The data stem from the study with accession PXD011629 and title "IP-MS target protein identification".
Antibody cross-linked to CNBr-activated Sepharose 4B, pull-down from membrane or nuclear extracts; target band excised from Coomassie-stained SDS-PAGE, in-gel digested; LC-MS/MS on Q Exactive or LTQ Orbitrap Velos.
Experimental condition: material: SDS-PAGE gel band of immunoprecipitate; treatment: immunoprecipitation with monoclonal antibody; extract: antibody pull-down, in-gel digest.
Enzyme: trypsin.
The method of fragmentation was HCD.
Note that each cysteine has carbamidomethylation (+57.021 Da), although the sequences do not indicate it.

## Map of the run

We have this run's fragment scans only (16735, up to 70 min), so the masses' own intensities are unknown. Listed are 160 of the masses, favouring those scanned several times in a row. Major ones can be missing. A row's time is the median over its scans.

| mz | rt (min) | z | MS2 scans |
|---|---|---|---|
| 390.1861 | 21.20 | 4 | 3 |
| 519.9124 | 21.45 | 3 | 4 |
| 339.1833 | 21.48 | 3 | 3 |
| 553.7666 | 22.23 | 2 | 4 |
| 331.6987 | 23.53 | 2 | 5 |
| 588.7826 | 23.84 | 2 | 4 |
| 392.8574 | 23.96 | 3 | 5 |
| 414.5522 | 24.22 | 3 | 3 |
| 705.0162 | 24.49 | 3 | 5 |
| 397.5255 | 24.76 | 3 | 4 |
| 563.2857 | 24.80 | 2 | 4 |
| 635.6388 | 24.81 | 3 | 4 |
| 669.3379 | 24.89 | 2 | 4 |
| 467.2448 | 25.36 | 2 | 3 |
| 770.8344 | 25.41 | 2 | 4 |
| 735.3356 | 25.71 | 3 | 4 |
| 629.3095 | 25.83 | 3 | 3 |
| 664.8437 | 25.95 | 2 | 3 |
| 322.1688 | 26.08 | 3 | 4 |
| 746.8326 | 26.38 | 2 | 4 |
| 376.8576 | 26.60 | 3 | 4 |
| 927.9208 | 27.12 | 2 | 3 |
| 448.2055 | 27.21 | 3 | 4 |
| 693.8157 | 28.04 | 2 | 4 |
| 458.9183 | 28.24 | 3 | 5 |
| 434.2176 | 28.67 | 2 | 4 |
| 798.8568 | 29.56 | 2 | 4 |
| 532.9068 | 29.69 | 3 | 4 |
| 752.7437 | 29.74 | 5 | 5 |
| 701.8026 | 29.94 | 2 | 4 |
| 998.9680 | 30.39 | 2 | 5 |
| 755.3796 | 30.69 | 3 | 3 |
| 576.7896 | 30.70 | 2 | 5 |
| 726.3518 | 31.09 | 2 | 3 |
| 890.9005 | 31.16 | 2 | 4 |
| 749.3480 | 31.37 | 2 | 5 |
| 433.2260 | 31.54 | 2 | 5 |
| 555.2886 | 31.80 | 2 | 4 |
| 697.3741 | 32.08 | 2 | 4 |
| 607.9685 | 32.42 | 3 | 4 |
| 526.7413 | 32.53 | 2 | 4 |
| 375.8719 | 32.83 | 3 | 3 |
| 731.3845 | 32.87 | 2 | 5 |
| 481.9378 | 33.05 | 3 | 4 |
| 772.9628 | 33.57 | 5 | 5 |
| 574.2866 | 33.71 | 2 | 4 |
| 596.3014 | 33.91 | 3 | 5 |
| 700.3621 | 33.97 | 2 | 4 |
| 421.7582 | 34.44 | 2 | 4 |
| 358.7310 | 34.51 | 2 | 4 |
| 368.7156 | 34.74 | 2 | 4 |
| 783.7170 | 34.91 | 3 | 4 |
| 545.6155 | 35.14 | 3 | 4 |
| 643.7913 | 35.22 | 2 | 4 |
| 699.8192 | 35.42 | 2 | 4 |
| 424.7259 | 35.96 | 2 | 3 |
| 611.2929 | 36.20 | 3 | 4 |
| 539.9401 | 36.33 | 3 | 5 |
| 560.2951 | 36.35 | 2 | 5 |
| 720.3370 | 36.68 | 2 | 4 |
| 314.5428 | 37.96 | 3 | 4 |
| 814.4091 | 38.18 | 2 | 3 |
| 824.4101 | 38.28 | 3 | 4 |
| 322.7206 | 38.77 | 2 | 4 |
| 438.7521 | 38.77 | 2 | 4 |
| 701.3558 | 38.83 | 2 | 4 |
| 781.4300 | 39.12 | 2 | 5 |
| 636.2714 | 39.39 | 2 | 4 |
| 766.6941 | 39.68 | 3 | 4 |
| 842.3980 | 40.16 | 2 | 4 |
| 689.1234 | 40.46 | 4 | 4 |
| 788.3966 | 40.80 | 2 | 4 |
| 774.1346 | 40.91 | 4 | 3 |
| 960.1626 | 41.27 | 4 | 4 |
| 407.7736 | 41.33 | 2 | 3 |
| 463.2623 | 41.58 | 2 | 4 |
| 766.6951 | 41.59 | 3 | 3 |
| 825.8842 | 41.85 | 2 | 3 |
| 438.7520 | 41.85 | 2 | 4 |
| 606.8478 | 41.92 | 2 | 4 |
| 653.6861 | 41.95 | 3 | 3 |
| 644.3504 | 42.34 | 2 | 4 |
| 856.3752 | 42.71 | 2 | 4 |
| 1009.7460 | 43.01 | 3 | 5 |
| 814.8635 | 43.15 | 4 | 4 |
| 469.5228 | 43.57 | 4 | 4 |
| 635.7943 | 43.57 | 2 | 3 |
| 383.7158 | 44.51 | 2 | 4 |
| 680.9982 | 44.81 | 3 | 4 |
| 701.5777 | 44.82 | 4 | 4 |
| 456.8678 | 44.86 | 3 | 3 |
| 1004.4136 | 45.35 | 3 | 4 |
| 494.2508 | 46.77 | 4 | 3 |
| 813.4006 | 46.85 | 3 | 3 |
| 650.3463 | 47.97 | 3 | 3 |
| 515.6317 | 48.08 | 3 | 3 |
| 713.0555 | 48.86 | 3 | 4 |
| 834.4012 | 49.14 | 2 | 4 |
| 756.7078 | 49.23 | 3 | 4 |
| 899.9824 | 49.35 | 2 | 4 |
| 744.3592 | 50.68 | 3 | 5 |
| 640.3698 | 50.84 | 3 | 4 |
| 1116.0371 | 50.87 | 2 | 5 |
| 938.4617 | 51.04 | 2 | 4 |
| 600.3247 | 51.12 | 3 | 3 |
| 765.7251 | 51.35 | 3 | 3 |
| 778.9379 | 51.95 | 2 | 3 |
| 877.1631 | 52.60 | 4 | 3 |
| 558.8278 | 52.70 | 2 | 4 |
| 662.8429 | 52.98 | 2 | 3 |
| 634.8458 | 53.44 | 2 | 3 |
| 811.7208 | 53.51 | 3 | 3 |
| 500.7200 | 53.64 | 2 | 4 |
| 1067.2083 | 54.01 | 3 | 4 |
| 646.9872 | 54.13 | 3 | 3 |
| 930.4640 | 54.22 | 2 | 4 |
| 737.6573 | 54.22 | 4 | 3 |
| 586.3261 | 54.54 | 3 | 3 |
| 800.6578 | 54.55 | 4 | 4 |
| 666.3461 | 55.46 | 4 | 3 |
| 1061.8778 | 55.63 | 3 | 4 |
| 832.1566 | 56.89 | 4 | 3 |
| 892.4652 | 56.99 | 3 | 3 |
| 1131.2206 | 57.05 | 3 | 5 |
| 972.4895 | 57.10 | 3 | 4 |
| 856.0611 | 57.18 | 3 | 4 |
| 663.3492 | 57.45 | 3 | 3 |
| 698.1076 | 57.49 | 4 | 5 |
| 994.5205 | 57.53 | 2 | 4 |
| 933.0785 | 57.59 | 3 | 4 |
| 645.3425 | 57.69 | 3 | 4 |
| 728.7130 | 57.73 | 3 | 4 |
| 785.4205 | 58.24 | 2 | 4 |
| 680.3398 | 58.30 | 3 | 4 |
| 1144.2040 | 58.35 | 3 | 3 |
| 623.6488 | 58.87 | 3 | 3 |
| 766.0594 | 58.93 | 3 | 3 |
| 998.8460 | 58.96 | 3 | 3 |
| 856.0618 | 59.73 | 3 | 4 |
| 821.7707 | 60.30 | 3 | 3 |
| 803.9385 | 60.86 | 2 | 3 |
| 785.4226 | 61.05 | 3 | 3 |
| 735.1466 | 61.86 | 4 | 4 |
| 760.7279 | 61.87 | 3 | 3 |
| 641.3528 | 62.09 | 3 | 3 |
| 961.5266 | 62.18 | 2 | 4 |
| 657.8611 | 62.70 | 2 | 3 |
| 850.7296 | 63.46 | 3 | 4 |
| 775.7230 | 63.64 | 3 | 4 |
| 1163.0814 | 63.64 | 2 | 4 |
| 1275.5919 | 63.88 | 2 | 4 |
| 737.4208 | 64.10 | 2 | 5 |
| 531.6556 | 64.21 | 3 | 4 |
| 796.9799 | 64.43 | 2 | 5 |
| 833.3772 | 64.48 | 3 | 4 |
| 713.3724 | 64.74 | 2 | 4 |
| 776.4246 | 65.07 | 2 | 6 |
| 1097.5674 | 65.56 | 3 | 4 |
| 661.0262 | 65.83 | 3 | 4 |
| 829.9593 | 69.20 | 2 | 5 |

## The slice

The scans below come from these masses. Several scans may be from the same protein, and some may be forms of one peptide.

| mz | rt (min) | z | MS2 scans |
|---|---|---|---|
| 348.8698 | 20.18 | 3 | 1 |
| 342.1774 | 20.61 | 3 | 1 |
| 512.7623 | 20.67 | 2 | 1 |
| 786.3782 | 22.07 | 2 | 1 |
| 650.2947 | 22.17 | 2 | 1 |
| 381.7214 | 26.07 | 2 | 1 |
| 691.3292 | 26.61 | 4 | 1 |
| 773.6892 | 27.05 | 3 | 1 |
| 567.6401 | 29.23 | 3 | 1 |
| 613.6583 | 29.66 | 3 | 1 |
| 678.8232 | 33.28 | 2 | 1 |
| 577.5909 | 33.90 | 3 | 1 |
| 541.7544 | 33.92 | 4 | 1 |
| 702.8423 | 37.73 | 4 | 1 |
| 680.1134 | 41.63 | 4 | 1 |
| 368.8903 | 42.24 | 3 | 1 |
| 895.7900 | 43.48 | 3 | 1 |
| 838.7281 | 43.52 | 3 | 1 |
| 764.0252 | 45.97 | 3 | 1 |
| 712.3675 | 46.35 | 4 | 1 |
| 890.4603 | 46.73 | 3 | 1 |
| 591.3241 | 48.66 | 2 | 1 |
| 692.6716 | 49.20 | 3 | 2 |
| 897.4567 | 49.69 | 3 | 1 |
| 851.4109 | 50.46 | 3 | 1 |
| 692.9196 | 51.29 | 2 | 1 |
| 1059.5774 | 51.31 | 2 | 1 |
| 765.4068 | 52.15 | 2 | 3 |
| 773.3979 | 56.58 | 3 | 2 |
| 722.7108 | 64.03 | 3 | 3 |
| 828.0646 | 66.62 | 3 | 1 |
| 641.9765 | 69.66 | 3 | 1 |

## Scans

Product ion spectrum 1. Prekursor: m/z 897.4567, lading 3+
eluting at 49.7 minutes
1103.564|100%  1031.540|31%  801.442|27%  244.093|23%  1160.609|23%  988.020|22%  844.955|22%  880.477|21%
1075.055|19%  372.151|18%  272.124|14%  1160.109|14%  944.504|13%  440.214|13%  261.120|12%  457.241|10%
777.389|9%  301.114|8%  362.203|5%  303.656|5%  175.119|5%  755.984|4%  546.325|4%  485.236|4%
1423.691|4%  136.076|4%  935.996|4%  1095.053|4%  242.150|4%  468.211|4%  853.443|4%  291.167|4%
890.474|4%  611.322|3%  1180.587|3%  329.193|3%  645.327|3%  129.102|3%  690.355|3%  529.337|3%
Proposed sequence: AGDQLGSSSQASPGLLSFSVASASRPGR, good, 90%
Peak annotations: 175.119 = y1, 242.150 = int(QL), 244.093 = b3, 301.114 = int(GDQ), 329.193 = y3, 372.151 = b4, 457.241 = a5, 468.211 = b5-NH3, 485.236 = b5, 611.322 = y12^2+, 844.955 = y17^2+, 880.477 = y18^2+, 935.996 = y19-NH3^2+, 944.504 = y19^2+, 988.020 = y20^2+, 1031.540 = y21^2+, 1075.055 = y22^2+, 1095.053 = y23-NH3^2+, 1103.564 = y23^2+, 1160.109 = y24^2+, 1160.609 = y24^2+ iso1

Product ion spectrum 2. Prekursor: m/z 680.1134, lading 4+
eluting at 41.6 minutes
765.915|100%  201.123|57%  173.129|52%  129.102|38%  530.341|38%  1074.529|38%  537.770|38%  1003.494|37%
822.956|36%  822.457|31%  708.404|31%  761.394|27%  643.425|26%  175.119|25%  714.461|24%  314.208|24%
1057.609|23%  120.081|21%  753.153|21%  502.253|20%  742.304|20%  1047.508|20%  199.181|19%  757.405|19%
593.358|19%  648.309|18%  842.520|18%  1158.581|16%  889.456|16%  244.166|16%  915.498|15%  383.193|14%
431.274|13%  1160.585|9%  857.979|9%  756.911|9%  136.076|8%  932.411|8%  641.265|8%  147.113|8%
Proposed sequence: [-17.0265]-QASIQHIQNAIDTEKSQQALVQKR, firm, 99%
Peak annotations: 173.129 = int(SI-CO), 175.119 = y1, 201.123 = int(SI), 383.193 = b4, 431.274 = y3, 502.253 = b9^2+, 530.341 = y4, 537.770 = b10^2+, 593.358 = y10^2+, 643.425 = y5, 648.309 = b6, 708.404 = y12^2+, 714.461 = y6, 756.911 = y13-H2O^2+, 757.405 = y13-NH3^2+, 761.394 = b7, 765.915 = y13^2+, 822.457 = y14^2+, 822.956 = y14^2+ iso1, 842.520 = y7, 857.979 = y15^2+, 889.456 = b8, 1003.494 = b9, 1057.609 = y9, 1074.529 = b10

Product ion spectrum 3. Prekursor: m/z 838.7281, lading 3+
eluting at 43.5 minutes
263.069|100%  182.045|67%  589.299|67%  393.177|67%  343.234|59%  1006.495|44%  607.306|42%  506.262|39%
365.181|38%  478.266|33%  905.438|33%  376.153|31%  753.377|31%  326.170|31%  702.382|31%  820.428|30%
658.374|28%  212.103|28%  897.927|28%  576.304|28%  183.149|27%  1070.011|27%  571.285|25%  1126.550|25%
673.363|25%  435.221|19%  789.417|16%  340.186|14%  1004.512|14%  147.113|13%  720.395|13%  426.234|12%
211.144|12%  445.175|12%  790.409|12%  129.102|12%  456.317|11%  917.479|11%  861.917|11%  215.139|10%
Proposed sequence: DM[+15.9949]LSELSTVM[+15.9949]NEQITGRDDLSK, good, 90%
Peak annotations: 129.102 = y1-H2O, 147.113 = y1, 263.069 = b2, 376.153 = b3, 445.175 = b4-H2O, 790.409 = y7, 861.917 = y15^2+, 905.438 = y16^2+, 1070.011 = y19^2+, 1126.550 = y20^2+

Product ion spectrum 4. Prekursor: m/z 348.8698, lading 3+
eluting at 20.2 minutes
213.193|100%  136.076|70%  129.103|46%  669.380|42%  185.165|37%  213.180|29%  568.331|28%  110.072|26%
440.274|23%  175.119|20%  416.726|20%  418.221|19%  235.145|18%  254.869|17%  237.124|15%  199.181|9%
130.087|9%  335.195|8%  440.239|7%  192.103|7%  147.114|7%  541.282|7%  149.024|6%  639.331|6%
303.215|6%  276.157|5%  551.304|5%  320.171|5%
Proposed sequence: LVYTQHRK, firm, 99%
Peak annotations: 110.072 = immonium H, 129.103 = y1-H2O, 130.087 = y1-NH3, 136.076 = immonium Y, 147.114 = y1, 185.165 = a2, 276.157 = y4-NH3^2+, 303.215 = y2, 335.195 = y5^2+, 416.726 = y6^2+, 440.274 = y3, 551.304 = y4-NH3, 568.331 = y4, 669.380 = y5

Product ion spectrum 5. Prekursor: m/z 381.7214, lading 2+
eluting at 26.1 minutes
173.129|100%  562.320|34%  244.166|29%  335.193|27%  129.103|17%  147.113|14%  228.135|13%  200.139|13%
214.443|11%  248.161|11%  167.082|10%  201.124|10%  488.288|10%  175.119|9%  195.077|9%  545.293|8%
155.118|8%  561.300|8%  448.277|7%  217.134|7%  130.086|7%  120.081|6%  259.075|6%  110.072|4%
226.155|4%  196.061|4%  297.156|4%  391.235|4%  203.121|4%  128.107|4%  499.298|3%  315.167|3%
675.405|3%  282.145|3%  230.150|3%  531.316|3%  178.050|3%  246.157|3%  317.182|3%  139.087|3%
Proposed sequence: SLNISTK, firm, 99%
Peak annotations: 129.103 = y1-H2O, 130.086 = y1-NH3, 147.113 = y1, 173.129 = a2, 200.139 = int(LN-CO), 201.124 = b2, 228.135 = int(LN), 230.150 = y2-H2O, 248.161 = y2, 297.156 = b3-H2O, 315.167 = b3, 317.182 = y3-H2O, 335.193 = y3, 448.277 = y4, 545.293 = y5-NH3, 562.320 = y5, 675.405 = y6

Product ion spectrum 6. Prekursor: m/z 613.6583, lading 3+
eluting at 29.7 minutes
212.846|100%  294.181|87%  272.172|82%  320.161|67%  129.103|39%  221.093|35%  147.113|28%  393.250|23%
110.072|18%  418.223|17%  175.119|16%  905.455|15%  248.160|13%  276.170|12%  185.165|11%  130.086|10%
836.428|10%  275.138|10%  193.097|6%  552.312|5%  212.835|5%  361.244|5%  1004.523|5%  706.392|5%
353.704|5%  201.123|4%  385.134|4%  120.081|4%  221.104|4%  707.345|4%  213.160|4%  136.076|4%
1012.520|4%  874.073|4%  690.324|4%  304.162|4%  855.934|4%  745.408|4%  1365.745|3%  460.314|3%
Proposed sequence: KVNLNHEVSNEDVLTK, firm, 99%
Peak annotations: 110.072 = immonium H, 129.103 = y1-H2O, 130.086 = y1-NH3, 147.113 = y1, 248.160 = y2, 276.170 = b5-H2O^2+, 353.704 = b6^2+, 361.244 = y3, 418.223 = b7^2+, 460.314 = y4, 552.312 = b5-NH3, 690.324 = b12^2+, 706.392 = b6, 855.934 = y15^2+, 905.455 = y8, 1004.523 = y9

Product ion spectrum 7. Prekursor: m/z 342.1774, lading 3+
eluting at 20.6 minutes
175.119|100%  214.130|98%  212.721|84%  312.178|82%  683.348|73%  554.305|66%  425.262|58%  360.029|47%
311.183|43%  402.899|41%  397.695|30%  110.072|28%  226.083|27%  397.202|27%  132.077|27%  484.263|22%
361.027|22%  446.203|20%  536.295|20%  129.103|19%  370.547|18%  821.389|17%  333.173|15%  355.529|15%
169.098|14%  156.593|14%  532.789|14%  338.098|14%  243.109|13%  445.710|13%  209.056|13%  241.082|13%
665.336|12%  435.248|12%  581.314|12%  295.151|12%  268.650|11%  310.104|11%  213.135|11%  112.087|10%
Proposed sequence: VNQEEIHR, firm, 99%
Peak annotations: 110.072 = immonium H, 112.087 = immonium R-NH3, 156.593 = y2^2+, 175.119 = y1, 213.135 = y3^2+, 243.109 = int(NQ), 268.650 = y4-H2O^2+, 295.151 = y2-NH3, 312.178 = y2, 333.173 = y5-H2O^2+, 397.202 = y6-H2O^2+, 397.695 = y6-NH3^2+, 425.262 = y3, 536.295 = y4-H2O, 554.305 = y4, 665.336 = y5-H2O, 683.348 = y5

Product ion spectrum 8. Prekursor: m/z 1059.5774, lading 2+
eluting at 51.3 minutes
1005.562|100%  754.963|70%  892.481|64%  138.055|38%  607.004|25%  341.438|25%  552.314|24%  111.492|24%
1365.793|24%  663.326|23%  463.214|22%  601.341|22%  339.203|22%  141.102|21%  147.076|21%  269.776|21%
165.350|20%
Proposed sequence: TKIYSVEALPVAAVNVQSTQ, good, 90%
Peak annotations: 147.076 = y1, 339.203 = int(PVAA), 463.214 = y4, 552.314 = int(PVAAVN), 601.341 = b11^2+, 892.481 = b8, 1005.562 = b9

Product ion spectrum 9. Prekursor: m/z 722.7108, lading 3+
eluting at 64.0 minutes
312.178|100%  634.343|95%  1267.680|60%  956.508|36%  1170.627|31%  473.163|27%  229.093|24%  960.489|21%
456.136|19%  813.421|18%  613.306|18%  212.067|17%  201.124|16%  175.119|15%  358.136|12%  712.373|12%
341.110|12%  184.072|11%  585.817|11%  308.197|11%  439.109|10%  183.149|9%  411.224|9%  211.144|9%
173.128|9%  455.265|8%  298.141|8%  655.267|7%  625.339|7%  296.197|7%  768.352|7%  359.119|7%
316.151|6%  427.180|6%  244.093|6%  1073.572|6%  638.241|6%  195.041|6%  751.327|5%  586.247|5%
Proposed sequence: NNEDISIIPPLFTVSVDHR, firm, 99%
Peak annotations: 173.128 = int(IS-CO), 175.119 = y1, 183.149 = int(IP-CO), 201.124 = int(IS), 211.144 = int(IP), 212.067 = b2-NH3, 229.093 = b2, 244.093 = int(NE), 298.141 = int(DIS-H2O), 308.197 = int(IPP), 312.178 = y2, 316.151 = int(DIS), 341.110 = b3-NH3, 358.136 = b3, 359.119 = int(NED), 455.265 = int(PPLF), 456.136 = b4-NH3, 473.163 = b4, 585.817 = y10^2+, 586.247 = b5, 613.306 = y5, 625.339 = y11-H2O^2+, 634.343 = y11^2+, 655.267 = b6-H2O, 712.373 = y6, 768.352 = b7-H2O, 813.421 = y7, 960.489 = y8, 1073.572 = y9, 1170.627 = y10, 1267.680 = y11

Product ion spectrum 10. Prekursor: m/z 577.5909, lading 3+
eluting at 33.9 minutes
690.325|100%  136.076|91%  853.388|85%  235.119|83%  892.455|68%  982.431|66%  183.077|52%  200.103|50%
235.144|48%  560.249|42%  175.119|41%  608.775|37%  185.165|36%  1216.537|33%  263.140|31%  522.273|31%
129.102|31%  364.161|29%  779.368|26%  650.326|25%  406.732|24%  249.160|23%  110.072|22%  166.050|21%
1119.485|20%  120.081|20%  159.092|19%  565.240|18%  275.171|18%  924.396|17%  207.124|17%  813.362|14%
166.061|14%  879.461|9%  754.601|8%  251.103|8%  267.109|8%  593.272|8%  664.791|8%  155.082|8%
Proposed sequence: AQWEPHEYPASMER, firm, 99%
Peak annotations: 110.072 = immonium H, 136.076 = immonium Y, 159.092 = immonium W, 175.119 = y1, 183.077 = b2-NH3, 200.103 = b2, 207.124 = int(PH-CO), 235.119 = int(PH), 267.109 = int(HE), 364.161 = int(EPH), 560.249 = y9^2+, 593.272 = y5, 608.775 = y10^2+, 690.325 = y6, 853.388 = y7, 982.431 = y8, 1119.485 = y9, 1216.537 = y10

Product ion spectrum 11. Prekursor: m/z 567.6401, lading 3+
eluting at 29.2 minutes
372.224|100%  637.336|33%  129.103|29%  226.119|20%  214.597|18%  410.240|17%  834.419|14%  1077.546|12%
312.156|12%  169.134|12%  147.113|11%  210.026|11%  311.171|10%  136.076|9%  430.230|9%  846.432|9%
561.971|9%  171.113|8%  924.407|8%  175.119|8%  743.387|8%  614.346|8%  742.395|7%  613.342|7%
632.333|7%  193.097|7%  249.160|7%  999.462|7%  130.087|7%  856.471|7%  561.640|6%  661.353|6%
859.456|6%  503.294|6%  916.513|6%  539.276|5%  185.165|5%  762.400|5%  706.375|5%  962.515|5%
Proposed sequence: QSLVPVDKSDDELKK, good, 90%
Peak annotations: 129.103 = y1-H2O, 130.087 = y1-NH3, 147.113 = y1, 311.171 = b3-H2O, 312.156 = b3-NH3, 410.240 = b4-H2O, 430.230 = int(VDKS), 539.276 = y9^2+, 561.640 = p-H2O^3+, 561.971 = p-NH3^3+, 614.346 = y5-H2O, 637.336 = y11^2+, 834.419 = y7, 962.515 = y8, 1077.546 = y9

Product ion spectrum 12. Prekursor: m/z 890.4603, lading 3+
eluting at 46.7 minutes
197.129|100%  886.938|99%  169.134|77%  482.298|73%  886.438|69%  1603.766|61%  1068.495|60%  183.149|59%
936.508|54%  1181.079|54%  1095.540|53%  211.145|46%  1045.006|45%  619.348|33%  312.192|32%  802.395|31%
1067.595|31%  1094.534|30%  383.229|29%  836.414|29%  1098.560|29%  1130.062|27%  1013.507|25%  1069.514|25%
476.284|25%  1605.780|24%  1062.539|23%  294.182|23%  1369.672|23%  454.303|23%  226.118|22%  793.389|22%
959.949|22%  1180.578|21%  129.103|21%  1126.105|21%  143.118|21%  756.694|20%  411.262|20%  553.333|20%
Proposed sequence: VPLTAVAVM[+15.9949]PAPHTSITMASSDSTLR, good, 90%
Peak annotations: 169.134 = a2, 183.149 = int(PL-CO), 197.129 = b2, 211.145 = int(PL), 294.182 = int(PLT-H2O), 312.192 = int(PLT), 383.229 = int(PLTA), 411.262 = b4, 454.303 = a5, 476.284 = y4, 482.298 = b5, 553.333 = int(PLTAVA), 793.389 = y15-H2O^2+, 802.395 = y15^2+, 836.414 = y8, 886.438 = y17^2+, 886.938 = y17^2+ iso1, 959.949 = y18^2+, 1045.006 = y20^2+, 1062.539 = y21-CH4SO^2+, 1068.495 = y10, 1094.534 = y21^2+, 1130.062 = y22^2+, 1180.578 = y23^2+, 1181.079 = y23^2+ iso1, 1369.672 = y13, 1603.766 = y15

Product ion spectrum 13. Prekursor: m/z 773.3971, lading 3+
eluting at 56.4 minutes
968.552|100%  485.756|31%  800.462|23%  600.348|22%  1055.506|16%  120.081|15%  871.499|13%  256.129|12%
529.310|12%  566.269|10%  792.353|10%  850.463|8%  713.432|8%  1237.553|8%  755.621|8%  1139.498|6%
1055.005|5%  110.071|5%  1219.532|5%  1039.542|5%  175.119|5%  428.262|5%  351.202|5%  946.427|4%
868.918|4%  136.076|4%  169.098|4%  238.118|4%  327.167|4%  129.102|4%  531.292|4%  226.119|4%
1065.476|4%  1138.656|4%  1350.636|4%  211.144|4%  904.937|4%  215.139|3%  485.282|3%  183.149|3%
Proposed sequence: SPAASSFGSPGFSGLPASLATGPVR, firm, 99%
Peak annotations: 120.081 = immonium F, 169.098 = int(PA), 175.119 = y1, 183.149 = int(LP-CO), 211.144 = int(LP), 238.118 = b3-H2O, 256.129 = b3, 327.167 = b4, 428.262 = y4, 529.310 = y5, 600.348 = y6, 713.432 = y7, 792.353 = b9, 800.462 = y8, 871.499 = y9, 946.427 = b11, 968.552 = y10, 1138.656 = y12, 1219.532 = b14-H2O, 1237.553 = b14, 1350.636 = b15

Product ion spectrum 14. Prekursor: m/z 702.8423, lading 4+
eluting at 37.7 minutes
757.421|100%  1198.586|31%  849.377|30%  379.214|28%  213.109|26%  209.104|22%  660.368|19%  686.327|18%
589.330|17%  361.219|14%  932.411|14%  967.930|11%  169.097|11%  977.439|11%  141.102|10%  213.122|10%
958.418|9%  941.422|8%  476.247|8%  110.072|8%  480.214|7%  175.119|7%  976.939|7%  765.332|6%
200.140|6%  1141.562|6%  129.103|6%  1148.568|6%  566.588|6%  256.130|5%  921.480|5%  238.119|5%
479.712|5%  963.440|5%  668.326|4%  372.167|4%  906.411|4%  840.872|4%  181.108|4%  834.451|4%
Proposed sequence: HAYHTYGQPYSHSPAPSAVPALDSVR, firm, 99%
Peak annotations: 110.072 = immonium H, 141.102 = int(PA-CO), 169.097 = int(PA), 175.119 = y1, 181.108 = a2, 209.104 = b2, 238.119 = int(SPA-H2O), 256.130 = int(SPA), 361.219 = y3, 372.167 = b3, 379.214 = y7^2+, 476.247 = y4, 479.712 = b8^2+, 566.588 = b15^3+, 589.330 = y5, 660.368 = y6, 757.421 = y7, 765.332 = b13^2+, 840.872 = b15-NH3^2+, 849.377 = b15^2+, 932.411 = b17-H2O^2+, 941.422 = b17^2+, 958.418 = b8, 967.930 = b18-H2O^2+, 976.939 = b18^2+, 977.439 = b18^2+ iso1, 1141.562 = y22-H2O^2+

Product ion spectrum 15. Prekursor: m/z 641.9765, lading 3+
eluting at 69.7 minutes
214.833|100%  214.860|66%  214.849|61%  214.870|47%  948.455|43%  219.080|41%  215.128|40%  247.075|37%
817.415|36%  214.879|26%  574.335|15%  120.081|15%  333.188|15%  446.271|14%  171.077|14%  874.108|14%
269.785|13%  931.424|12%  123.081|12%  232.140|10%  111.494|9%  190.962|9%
Proposed sequence: DMLSELSTVMNEQITGR, good, 90%
Peak annotations: 215.128 = y4-NH3^2+, 219.080 = a2, 232.140 = y2, 247.075 = b2, 333.188 = y3, 446.271 = y4, 574.335 = y5, 817.415 = y7, 931.424 = y8-NH3, 948.455 = y8

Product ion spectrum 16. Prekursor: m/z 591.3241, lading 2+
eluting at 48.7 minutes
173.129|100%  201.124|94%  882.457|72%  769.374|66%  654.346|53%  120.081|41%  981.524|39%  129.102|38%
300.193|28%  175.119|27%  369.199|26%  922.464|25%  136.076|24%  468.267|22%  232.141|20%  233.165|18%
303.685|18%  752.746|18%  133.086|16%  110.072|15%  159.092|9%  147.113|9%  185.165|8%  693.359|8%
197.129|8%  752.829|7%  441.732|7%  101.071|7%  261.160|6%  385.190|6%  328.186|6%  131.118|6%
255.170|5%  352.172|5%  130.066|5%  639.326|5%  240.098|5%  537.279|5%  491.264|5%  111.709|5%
Proposed sequence: SLVLDWVHGR, firm, 99%
Peak annotations: 110.072 = immonium H, 159.092 = immonium W, 173.129 = a2, 175.119 = y1, 201.124 = b2, 232.141 = y2, 300.193 = b3, 328.186 = int(VLD), 352.172 = y3-NH3, 369.199 = y3, 385.190 = y6^2+, 441.732 = y7^2+, 468.267 = y4, 491.264 = y8^2+, 654.346 = y5, 769.374 = y6, 882.457 = y7, 981.524 = y8

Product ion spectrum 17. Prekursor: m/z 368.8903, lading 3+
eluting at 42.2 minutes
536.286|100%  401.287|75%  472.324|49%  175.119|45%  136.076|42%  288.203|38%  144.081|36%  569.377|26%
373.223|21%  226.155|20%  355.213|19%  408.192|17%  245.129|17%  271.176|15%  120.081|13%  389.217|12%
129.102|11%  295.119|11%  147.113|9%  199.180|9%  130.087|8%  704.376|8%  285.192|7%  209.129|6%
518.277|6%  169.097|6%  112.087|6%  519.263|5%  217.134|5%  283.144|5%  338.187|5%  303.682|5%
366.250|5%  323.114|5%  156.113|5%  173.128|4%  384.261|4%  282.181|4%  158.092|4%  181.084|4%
Proposed sequence: KPFYPALIR, firm, 99%
Peak annotations: 112.087 = immonium R-NH3, 120.081 = immonium F, 136.076 = immonium Y, 158.092 = y1-NH3, 169.097 = int(PA), 175.119 = y1, 209.129 = b2-NH3, 217.134 = int(PF-CO), 226.155 = b2, 245.129 = int(PF), 271.176 = y2-NH3, 282.181 = int(PAL), 285.192 = y5^2+, 288.203 = y2, 355.213 = b3-H2O, 373.223 = b3, 384.261 = y3-NH3, 401.287 = y3, 408.192 = int(PFY), 472.324 = y4, 518.277 = b4-H2O, 519.263 = b4-NH3, 536.286 = b4, 569.377 = y5, 704.376 = b6

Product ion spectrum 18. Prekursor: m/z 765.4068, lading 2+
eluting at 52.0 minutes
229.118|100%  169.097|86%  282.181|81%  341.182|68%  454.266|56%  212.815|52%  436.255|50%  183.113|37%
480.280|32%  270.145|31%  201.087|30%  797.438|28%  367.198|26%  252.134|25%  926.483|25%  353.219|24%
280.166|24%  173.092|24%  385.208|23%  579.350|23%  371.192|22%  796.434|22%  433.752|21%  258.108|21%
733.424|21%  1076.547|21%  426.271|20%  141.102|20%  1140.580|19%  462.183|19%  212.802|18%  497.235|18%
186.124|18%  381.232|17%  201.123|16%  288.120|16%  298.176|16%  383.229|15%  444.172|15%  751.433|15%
Proposed sequence: ATPALPTVSISSSAEV, good, 90%
Peak annotations: 173.092 = b2, 229.118 = y2-H2O, 252.134 = b3-H2O, 270.145 = b3, 280.166 = int(PTV-H2O), 282.181 = int(PAL), 288.120 = int(SAE), 298.176 = int(PTV), 341.182 = b4, 383.229 = int(TPAL), 385.208 = int(PTVS), 426.271 = a5, 436.255 = b5-H2O, 454.266 = b5, 480.280 = int(PALPT), 579.350 = int(PALPTV), 733.424 = b8-H2O, 751.433 = b8, 1076.547 = y11

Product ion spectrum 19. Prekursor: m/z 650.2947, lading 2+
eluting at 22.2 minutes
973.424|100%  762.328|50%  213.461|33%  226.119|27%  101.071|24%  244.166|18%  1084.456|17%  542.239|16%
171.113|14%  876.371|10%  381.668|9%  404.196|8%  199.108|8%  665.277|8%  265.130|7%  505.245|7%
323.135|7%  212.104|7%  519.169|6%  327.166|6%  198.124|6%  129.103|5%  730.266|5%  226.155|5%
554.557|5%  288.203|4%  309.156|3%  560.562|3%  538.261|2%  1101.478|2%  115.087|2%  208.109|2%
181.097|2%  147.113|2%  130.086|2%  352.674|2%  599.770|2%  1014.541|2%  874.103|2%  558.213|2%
Proposed sequence: ESQRGM[+15.9949]GYMPK, fair, 75%; alternatively ESQRGMGYM[+15.9949]PK, speculative, 15%
The fragments leave the site open.
Peak annotations under the best match: 101.071 = immonium Q, 129.103 = y1-H2O, 130.086 = y1-NH3, 147.113 = y1, 226.155 = y2-H2O, 244.166 = y2, 381.668 = b7^2+, 538.261 = y4, 762.328 = b7

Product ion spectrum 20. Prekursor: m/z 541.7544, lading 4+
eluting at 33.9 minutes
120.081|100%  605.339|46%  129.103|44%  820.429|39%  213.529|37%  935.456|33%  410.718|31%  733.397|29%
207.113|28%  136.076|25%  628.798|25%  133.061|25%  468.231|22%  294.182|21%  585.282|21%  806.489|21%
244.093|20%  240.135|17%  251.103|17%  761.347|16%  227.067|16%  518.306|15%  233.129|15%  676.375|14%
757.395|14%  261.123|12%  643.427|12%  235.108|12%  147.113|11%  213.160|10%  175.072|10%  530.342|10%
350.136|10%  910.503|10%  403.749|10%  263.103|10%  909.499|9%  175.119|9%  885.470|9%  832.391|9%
Proposed sequence: DQEKPYFSSFDSGASTNRK, firm, 99%
Peak annotations: 120.081 = immonium F, 129.103 = y1-H2O, 136.076 = immonium Y, 147.113 = y1, 175.072 = int(SS), 207.113 = int(FS-CO), 227.067 = b2-NH3, 233.129 = int(PY-CO), 235.108 = int(FS), 244.093 = b2, 261.123 = int(PY), 263.103 = int(FD), 350.136 = int(SFD), 410.718 = y8^2+, 468.231 = y9^2+, 518.306 = y4, 585.282 = y11^2+, 605.339 = y5, 628.798 = y12^2+, 676.375 = y6, 733.397 = y7, 761.347 = b6, 820.429 = y8, 832.391 = y15^2+, 935.456 = y9

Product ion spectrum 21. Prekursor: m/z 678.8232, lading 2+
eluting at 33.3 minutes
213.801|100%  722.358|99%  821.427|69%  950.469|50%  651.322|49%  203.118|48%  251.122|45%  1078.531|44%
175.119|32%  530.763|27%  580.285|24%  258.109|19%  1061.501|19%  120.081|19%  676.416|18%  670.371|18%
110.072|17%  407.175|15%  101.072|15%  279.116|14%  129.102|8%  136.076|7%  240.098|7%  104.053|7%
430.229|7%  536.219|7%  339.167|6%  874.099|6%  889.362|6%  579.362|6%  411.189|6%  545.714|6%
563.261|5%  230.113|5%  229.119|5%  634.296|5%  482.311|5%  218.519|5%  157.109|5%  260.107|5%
Proposed sequence: FMQEVAAQNYR, firm, 99%
Peak annotations: 101.072 = immonium Q, 104.053 = immonium M, 120.081 = immonium F, 136.076 = immonium Y, 157.109 = y1-H2O, 175.119 = y1, 229.119 = int(EV), 230.113 = int(QE-CO), 240.098 = int(QE-H2O), 251.122 = a2, 258.109 = int(QE), 260.107 = int(MQ), 279.116 = b2, 407.175 = b3, 530.763 = y9-H2O^2+, 536.219 = b4, 563.261 = y4-NH3, 580.285 = y4, 634.296 = y5-NH3, 651.322 = y5, 722.358 = y6, 821.427 = y7, 950.469 = y8, 1061.501 = y9-NH3, 1078.531 = y9

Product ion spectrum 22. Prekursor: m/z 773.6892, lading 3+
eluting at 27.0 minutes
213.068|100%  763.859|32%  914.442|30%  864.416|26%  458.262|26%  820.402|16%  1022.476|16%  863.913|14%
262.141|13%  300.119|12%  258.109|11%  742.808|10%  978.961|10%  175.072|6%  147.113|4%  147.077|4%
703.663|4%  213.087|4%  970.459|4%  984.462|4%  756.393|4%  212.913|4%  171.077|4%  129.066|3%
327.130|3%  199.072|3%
Proposed sequence: SSTSETSLGEERAPDEGGAPVDK, firm, 99%
Peak annotations: 129.066 = int(GA), 147.077 = a2, 147.113 = y1, 175.072 = b2, 213.087 = int(PD), 258.109 = b3-H2O, 262.141 = y2, 458.262 = y4, 763.859 = y15^2+, 820.402 = y16^2+, 863.913 = y17^2+, 864.416 = y17^2+ iso1, 914.442 = y18^2+, 978.961 = y19^2+, 984.462 = y10, 1022.476 = y20^2+

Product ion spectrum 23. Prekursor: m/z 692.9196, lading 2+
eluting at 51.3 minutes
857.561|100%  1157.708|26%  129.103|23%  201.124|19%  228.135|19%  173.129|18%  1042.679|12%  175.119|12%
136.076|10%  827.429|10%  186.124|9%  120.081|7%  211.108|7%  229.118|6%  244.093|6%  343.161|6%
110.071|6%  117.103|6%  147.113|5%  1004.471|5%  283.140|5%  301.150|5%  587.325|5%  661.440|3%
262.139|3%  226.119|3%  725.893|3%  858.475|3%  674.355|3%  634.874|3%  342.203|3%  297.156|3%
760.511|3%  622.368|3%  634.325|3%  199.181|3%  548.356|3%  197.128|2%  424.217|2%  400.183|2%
Proposed sequence: VQDGKPVILLFR, firm, 99%
Peak annotations: 120.081 = immonium F, 175.119 = y1, 186.124 = int(GK), 197.128 = int(PV), 211.108 = b2-NH3, 228.135 = b2, 244.093 = int(QD), 301.150 = int(DGK), 343.161 = b3, 400.183 = b4, 548.356 = y4, 634.874 = y11-NH3^2+, 661.440 = y5, 760.511 = y6, 857.561 = y7, 1042.679 = y9, 1157.708 = y10

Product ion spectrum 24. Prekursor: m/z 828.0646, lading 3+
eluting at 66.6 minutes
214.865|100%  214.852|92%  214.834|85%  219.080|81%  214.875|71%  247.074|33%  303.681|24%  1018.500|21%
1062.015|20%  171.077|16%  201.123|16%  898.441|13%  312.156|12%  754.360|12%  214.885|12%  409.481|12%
Proposed sequence: DMLSELSTVMNEQITGRDDLSK, tentative, 60%
Peak annotations: 219.080 = a2, 247.074 = b2, 1018.500 = y18^2+, 1062.015 = y19^2+

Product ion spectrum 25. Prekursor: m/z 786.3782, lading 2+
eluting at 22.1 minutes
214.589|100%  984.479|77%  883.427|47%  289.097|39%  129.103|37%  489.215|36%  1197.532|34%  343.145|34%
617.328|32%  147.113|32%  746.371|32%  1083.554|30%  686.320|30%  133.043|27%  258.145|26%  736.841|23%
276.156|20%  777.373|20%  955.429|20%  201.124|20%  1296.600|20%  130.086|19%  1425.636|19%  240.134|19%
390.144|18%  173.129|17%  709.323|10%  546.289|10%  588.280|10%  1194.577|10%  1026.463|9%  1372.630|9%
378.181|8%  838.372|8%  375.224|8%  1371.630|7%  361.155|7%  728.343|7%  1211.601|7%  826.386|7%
Proposed sequence: KEQEHMIN[+0.9840]WVEK, tentative, 40%; alternatively KEQ[+0.9840]EHMINWVEK, speculative, 15%
The fragments leave the site open.
Peak annotations under the best match: 129.103 = y1-H2O, 130.086 = y1-NH3, 147.113 = y1, 240.134 = b2-H2O, 258.145 = b2, 276.156 = y2, 375.224 = y3, 777.373 = p-H2O^2+, 1197.532 = b9, 1296.600 = b10, 1425.636 = b11

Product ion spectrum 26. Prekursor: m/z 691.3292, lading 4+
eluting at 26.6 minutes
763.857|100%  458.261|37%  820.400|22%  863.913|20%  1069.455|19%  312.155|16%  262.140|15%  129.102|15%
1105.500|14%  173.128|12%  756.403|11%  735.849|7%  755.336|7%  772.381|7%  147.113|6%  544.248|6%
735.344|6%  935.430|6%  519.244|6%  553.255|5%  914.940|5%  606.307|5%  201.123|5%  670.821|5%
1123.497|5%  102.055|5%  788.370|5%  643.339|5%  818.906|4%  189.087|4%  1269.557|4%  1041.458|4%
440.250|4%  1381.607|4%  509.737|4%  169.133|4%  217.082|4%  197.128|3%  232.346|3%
Relative to scan 22, the neutral mass is about 443.24 Da heavier. The peaks in common include scan 22's y1, y2, y4, y15^2+, y16^2+ and y17^2+.
Proposed sequence: LSDKSSTSETSLGEERAPDEGGAPVDK, firm, 99%
Peak annotations: 102.055 = immonium E, 129.102 = y1-H2O, 147.113 = y1, 169.133 = int(PV-CO), 173.128 = a2, 189.087 = int(ST), 197.128 = int(PV), 201.123 = b2, 217.082 = int(SE), 262.140 = y2, 312.155 = int(PVD), 440.250 = y4-H2O, 458.261 = y4, 509.737 = b10-H2O^2+, 519.244 = y11-H2O^2+, 553.255 = b11-H2O^2+, 606.307 = y12^2+, 643.339 = y7, 670.821 = y13^2+, 735.344 = y14^2+, 735.849 = y14^2+ iso1, 755.336 = y15-NH3^2+, 763.857 = y15^2+, 772.381 = y8, 788.370 = b8-H2O, 820.400 = y16^2+, 863.913 = y17^2+, 935.430 = b9, 1105.500 = b11-H2O, 1123.497 = b11

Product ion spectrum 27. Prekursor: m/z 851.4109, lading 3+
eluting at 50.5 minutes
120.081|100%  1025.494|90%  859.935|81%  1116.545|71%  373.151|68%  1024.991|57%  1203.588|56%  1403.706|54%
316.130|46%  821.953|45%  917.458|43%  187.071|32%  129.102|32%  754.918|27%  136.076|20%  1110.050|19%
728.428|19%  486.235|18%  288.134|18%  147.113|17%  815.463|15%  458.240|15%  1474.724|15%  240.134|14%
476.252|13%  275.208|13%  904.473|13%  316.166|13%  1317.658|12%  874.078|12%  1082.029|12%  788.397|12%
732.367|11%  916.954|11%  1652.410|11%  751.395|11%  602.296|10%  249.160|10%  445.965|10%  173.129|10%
Proposed sequence: EGFGLSENPFASLSPDEQKDEKK, firm, 99%
Peak annotations: 120.081 = immonium F, 129.102 = y1-H2O, 147.113 = y1, 187.071 = b2, 275.208 = y2, 316.130 = b3-H2O, 316.166 = int(PFA), 373.151 = b4-H2O, 486.235 = b5-H2O, 602.296 = y10^2+, 859.935 = y15^2+, 904.473 = y7, 916.954 = y16^2+, 1024.991 = y18^2+, 1025.494 = y18^2+ iso1, 1110.050 = y20^2+, 1116.545 = y9, 1203.588 = y10, 1403.706 = y12, 1474.724 = y13

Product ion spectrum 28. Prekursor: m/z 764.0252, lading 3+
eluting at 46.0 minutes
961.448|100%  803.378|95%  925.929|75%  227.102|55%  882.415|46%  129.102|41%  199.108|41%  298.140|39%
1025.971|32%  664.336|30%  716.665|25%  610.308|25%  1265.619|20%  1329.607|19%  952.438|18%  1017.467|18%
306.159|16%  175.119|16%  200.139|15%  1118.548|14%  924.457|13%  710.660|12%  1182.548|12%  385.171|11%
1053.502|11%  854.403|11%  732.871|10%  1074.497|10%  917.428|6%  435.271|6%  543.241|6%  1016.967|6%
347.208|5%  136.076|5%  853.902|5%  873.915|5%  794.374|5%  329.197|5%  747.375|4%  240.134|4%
Proposed sequence: AAPEASGTPSSDAVSRLEEEMR, good, 90%
Peak annotations: 175.119 = y1, 199.108 = int(TP), 227.102 = int(PE), 240.134 = b3, 298.140 = int(APE), 306.159 = y2, 385.171 = int(PEAS), 543.241 = int(PEASGT), 610.308 = y10^2+, 716.665 = y20^3+, 794.374 = y14-H2O^2+, 803.378 = y14^2+, 853.902 = y15^2+, 882.415 = y16^2+, 925.929 = y17^2+, 952.438 = y18-H2O^2+, 961.448 = y18^2+, 1016.967 = y19-H2O^2+, 1025.971 = y19^2+, 1074.497 = y20^2+
Looks chimeric with: AKFEELNM[+15.9949]DLFR, charge 2, m/z 764.88; its peaks: 200.139 = b2, 347.208 = b3, 435.271 = y3, 924.457 = y7, 1053.502 = y8, 1182.548 = y9, 1329.607 = y10

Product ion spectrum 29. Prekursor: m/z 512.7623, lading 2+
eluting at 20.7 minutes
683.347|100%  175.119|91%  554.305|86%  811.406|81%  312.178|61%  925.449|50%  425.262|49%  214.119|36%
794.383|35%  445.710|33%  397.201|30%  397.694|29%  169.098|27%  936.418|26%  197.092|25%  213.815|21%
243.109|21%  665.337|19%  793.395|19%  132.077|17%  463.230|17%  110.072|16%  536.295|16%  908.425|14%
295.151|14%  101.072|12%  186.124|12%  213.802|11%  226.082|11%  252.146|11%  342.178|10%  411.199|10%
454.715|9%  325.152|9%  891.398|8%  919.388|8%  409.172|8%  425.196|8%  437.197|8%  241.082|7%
The same neutral mass as scan 7, in a different charge state and at about the same time. Shared peaks include scan 7's y1, y2, y3, y4 and y5.
Proposed sequence: VNQEEIHR, firm, 99%
Peak annotations: 101.072 = immonium Q, 110.072 = immonium H, 175.119 = y1, 186.124 = a2, 197.092 = b2-NH3, 214.119 = b2, 243.109 = int(NQ), 295.151 = y2-NH3, 312.178 = y2, 325.152 = b3-NH3, 342.178 = b3, 397.201 = y6-H2O^2+, 397.694 = y6-NH3^2+, 425.262 = y3, 454.715 = y7-NH3^2+, 463.230 = y7^2+, 536.295 = y4-H2O, 554.305 = y4, 665.337 = y5-H2O, 683.347 = y5, 793.395 = y6-H2O, 794.383 = y6-NH3, 811.406 = y6, 908.425 = y7-NH3, 925.449 = y7

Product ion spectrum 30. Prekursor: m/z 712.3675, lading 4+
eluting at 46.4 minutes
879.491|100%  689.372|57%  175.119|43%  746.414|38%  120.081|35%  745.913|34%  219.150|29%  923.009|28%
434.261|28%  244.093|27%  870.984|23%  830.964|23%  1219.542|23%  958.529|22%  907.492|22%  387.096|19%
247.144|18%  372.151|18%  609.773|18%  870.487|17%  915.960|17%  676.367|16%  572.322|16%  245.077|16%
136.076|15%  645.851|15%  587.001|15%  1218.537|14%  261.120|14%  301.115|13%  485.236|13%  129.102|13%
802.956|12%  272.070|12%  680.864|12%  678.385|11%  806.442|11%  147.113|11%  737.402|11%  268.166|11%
Compared with scan 1, this peptide measures about 156.09 Da heavier. Recurring here: scan 1's b3, b4, b5 and y1. Moved by the same mass, divided by the ion's charge: scan 1's y12^2+ to 689.372 (y13^2+ here), y17^2+ to 923.009 (y18^2+ here), y18^2+ to 958.529 (y19^2+ here).
Proposed sequence: AGDQLGSSSQASPGLLSFSVASASRPGRR, good, 90%
Peak annotations: 120.081 = immonium F, 175.119 = y1, 244.093 = b3, 268.166 = int(PGL), 301.115 = int(GDQ), 372.151 = b4, 485.236 = b5, 572.322 = y11^2+, 645.851 = y12^2+, 680.864 = y13-NH3^2+, 689.372 = y13^2+, 737.402 = y14-NH3^2+, 745.913 = y14^2+, 746.414 = y14^2+ iso1, 830.964 = y16^2+, 870.487 = y17-H2O^2+, 870.984 = y17-NH3^2+, 879.491 = y17^2+, 923.009 = y18^2+, 958.529 = y19^2+

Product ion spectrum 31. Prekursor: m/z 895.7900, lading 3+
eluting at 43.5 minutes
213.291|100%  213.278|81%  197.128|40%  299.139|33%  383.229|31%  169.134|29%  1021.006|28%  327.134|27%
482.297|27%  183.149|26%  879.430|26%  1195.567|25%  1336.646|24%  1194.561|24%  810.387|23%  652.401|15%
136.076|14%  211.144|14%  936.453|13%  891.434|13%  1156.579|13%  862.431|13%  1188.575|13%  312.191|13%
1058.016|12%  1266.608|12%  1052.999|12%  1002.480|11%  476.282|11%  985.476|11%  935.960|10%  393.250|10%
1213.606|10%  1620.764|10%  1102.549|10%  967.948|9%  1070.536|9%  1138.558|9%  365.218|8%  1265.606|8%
Compared with scan 12, this peptide measures about 15.99 Da heavier. The peaks in common include scan 12's b2, b5 and y4. Shifted by that mass, divided by the ion's charge: scan 12's y15^2+ to 810.387, y18^2+ to 967.948, y20^2+ to 1052.999, y23^2+ to 1188.575.
Proposed sequence: VPLTAVAVM[+15.9949]PAPHTSITM[+15.9949]ASSDSTLR, good, 90%
Peak annotations: 169.134 = a2, 197.128 = b2, 312.191 = int(PLT), 383.229 = int(PLTA), 393.250 = b4-H2O, 476.282 = y4, 482.297 = b5, 652.401 = b7, 810.387 = y15^2+, 967.948 = y18^2+, 1021.006 = y20-CH4SO^2+, 1052.999 = y20^2+, 1156.579 = y23-CH4SO^2+, 1188.575 = y23^2+, 1266.608 = y12-H2O

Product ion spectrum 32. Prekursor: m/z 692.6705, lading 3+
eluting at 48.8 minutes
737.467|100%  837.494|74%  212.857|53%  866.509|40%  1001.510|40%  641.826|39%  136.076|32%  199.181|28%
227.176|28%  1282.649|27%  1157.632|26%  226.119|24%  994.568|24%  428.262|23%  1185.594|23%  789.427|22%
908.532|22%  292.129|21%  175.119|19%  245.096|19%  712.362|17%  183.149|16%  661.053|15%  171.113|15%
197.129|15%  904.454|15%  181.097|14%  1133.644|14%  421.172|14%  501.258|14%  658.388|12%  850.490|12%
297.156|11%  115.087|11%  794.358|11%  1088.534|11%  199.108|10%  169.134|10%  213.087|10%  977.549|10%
Proposed sequence: TPAGGWHSPPSPDMQELLR, firm, 99%
Peak annotations: 171.113 = a2, 175.119 = y1, 181.097 = b2-H2O, 199.108 = b2, 226.119 = int(PAG), 501.258 = y8^2+, 641.826 = y11^2+, 658.388 = y5, 789.427 = y6, 794.358 = b8, 904.454 = y7, 1001.510 = y8, 1088.534 = y9, 1185.594 = y10, 1282.649 = y11

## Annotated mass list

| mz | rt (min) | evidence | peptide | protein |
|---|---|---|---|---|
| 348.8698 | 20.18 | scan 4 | LVYTQHRK | WDR81 |
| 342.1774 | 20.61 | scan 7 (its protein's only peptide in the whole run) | VNQEEIHR | DOCK10 (rests on one peptide) |
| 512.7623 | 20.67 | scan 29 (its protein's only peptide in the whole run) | VNQEEIHR | DOCK10 (rests on one peptide) |
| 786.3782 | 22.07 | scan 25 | KEQEHMIN[+0.9840]WVEK (only a guess) | ATP5PB, if the peptide is right |
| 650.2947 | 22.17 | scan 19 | ESQRGM[+15.9949]GYMPK (site uncertain) | CORO1A |
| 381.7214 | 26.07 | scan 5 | SLNISTK | NUP42 (or a close relative) |
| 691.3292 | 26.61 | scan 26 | LSDKSSTSETSLGEERAPDEGGAPVDK | WDR81 |
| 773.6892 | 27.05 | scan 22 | SSTSETSLGEERAPDEGGAPVDK | WDR81 |
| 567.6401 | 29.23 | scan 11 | QSLVPVDKSDDELKK | FASTKD2 |
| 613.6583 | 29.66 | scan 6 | KVNLNHEVSNEDVLTK | FASTKD2 |
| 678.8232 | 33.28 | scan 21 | FMQEVAAQNYR | WDR81 |
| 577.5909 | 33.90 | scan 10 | AQWEPHEYPASMER | WDR81 |
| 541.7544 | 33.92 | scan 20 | DQEKPYFSSFDSGASTNRK | NUP42 |
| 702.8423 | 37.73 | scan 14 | HAYHTYGQPYSHSPAPSAVPALDSVR | WDR81 |
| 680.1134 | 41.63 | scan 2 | [-17.0265]-QASIQHIQNAIDTEKSQQALVQKR | ATP5PB |
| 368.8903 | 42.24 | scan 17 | KPFYPALIR | NME4 |
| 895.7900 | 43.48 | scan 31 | VPLTAVAVM[+15.9949]PAPHTSITM[+15.9949]ASSDSTLR | WDR81 |
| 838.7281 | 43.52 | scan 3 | DM[+15.9949]LSELSTVM[+15.9949]NEQITGRDDLSK | DOCK10 |
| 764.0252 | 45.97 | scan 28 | AAPEASGTPSSDAVSRLEEEMR | CORO1A |
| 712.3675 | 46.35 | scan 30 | AGDQLGSSSQASPGLLSFSVASASRPGRR | WDR81 |
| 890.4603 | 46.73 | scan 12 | VPLTAVAVM[+15.9949]PAPHTSITMASSDSTLR | WDR81 |
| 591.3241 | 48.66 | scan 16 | SLVLDWVHGR | WDR81 |
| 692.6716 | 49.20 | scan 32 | TPAGGWHSPPSPDMQELLR | WDR81 |
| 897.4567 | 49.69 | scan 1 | AGDQLGSSSQASPGLLSFSVASASRPGR | WDR81 |
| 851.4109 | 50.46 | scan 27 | EGFGLSENPFASLSPDEQKDEKK | NUP42 |
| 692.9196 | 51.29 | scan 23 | VQDGKPVILLFR | AAAS |
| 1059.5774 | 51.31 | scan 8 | TKIYSVEALPVAAVNVQSTQ | FASTKD2 |
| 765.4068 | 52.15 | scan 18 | ATPALPTVSISSSAEV | DOCK10 |
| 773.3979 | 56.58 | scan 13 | SPAASSFGSPGFSGLPASLATGPVR | NUP42 |
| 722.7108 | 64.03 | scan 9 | NNEDISIIPPLFTVSVDHR | SSR4 |
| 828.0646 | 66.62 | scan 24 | DMLSELSTVMNEQITGRDDLSK (uncertain) | DOCK10, if the peptide is right |
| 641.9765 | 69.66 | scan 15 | DMLSELSTVMNEQITGR | DOCK10 |

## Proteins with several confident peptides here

- Scans 1, 4, 10, 12, 14, 16, 21, 22, 26, 30, 31 and 32: 11 peptides of WD repeat-containing protein 81 (WDR81, Q562E7, Homo sapiens). These scans cover residues 14-32, 138-148, 153-178, 347-356, 469-482, 675-703, 1108-1134, 1691-1698 and 1740-1765 of its 1941 residues.
- Scans 3, 15 and 18: 3 peptides of Dedicator of cytokinesis protein 10 (DOCK10, Q96BY6, Homo sapiens). These scans cover residues 2136-2157 and 2171-2186 of its 2186 residues. Scan 24 may belong here too.
- Scans 5, 13, 20 and 27: 4 peptides of Nucleoporin NUP42 (NUP42, O15504, Homo sapiens). These scans cover residues 74-115, 194-200 and 305-329 of its 423 residues. 1 of the peptides could also come from a close relative.
- Scans 6, 8 and 11: 3 peptides of FAST kinase domain-containing protein 2, mitochondrial (FASTKD2, Q9NYY8, Homo sapiens). These scans cover residues 118-147 and 691-710 of its 710 residues.
- Scans 19 and 28: 2 peptides of Coronin-1A (CORO1A, P31146, Homo sapiens). These scans cover residues 314-324 and 417-438 of its 461 residues.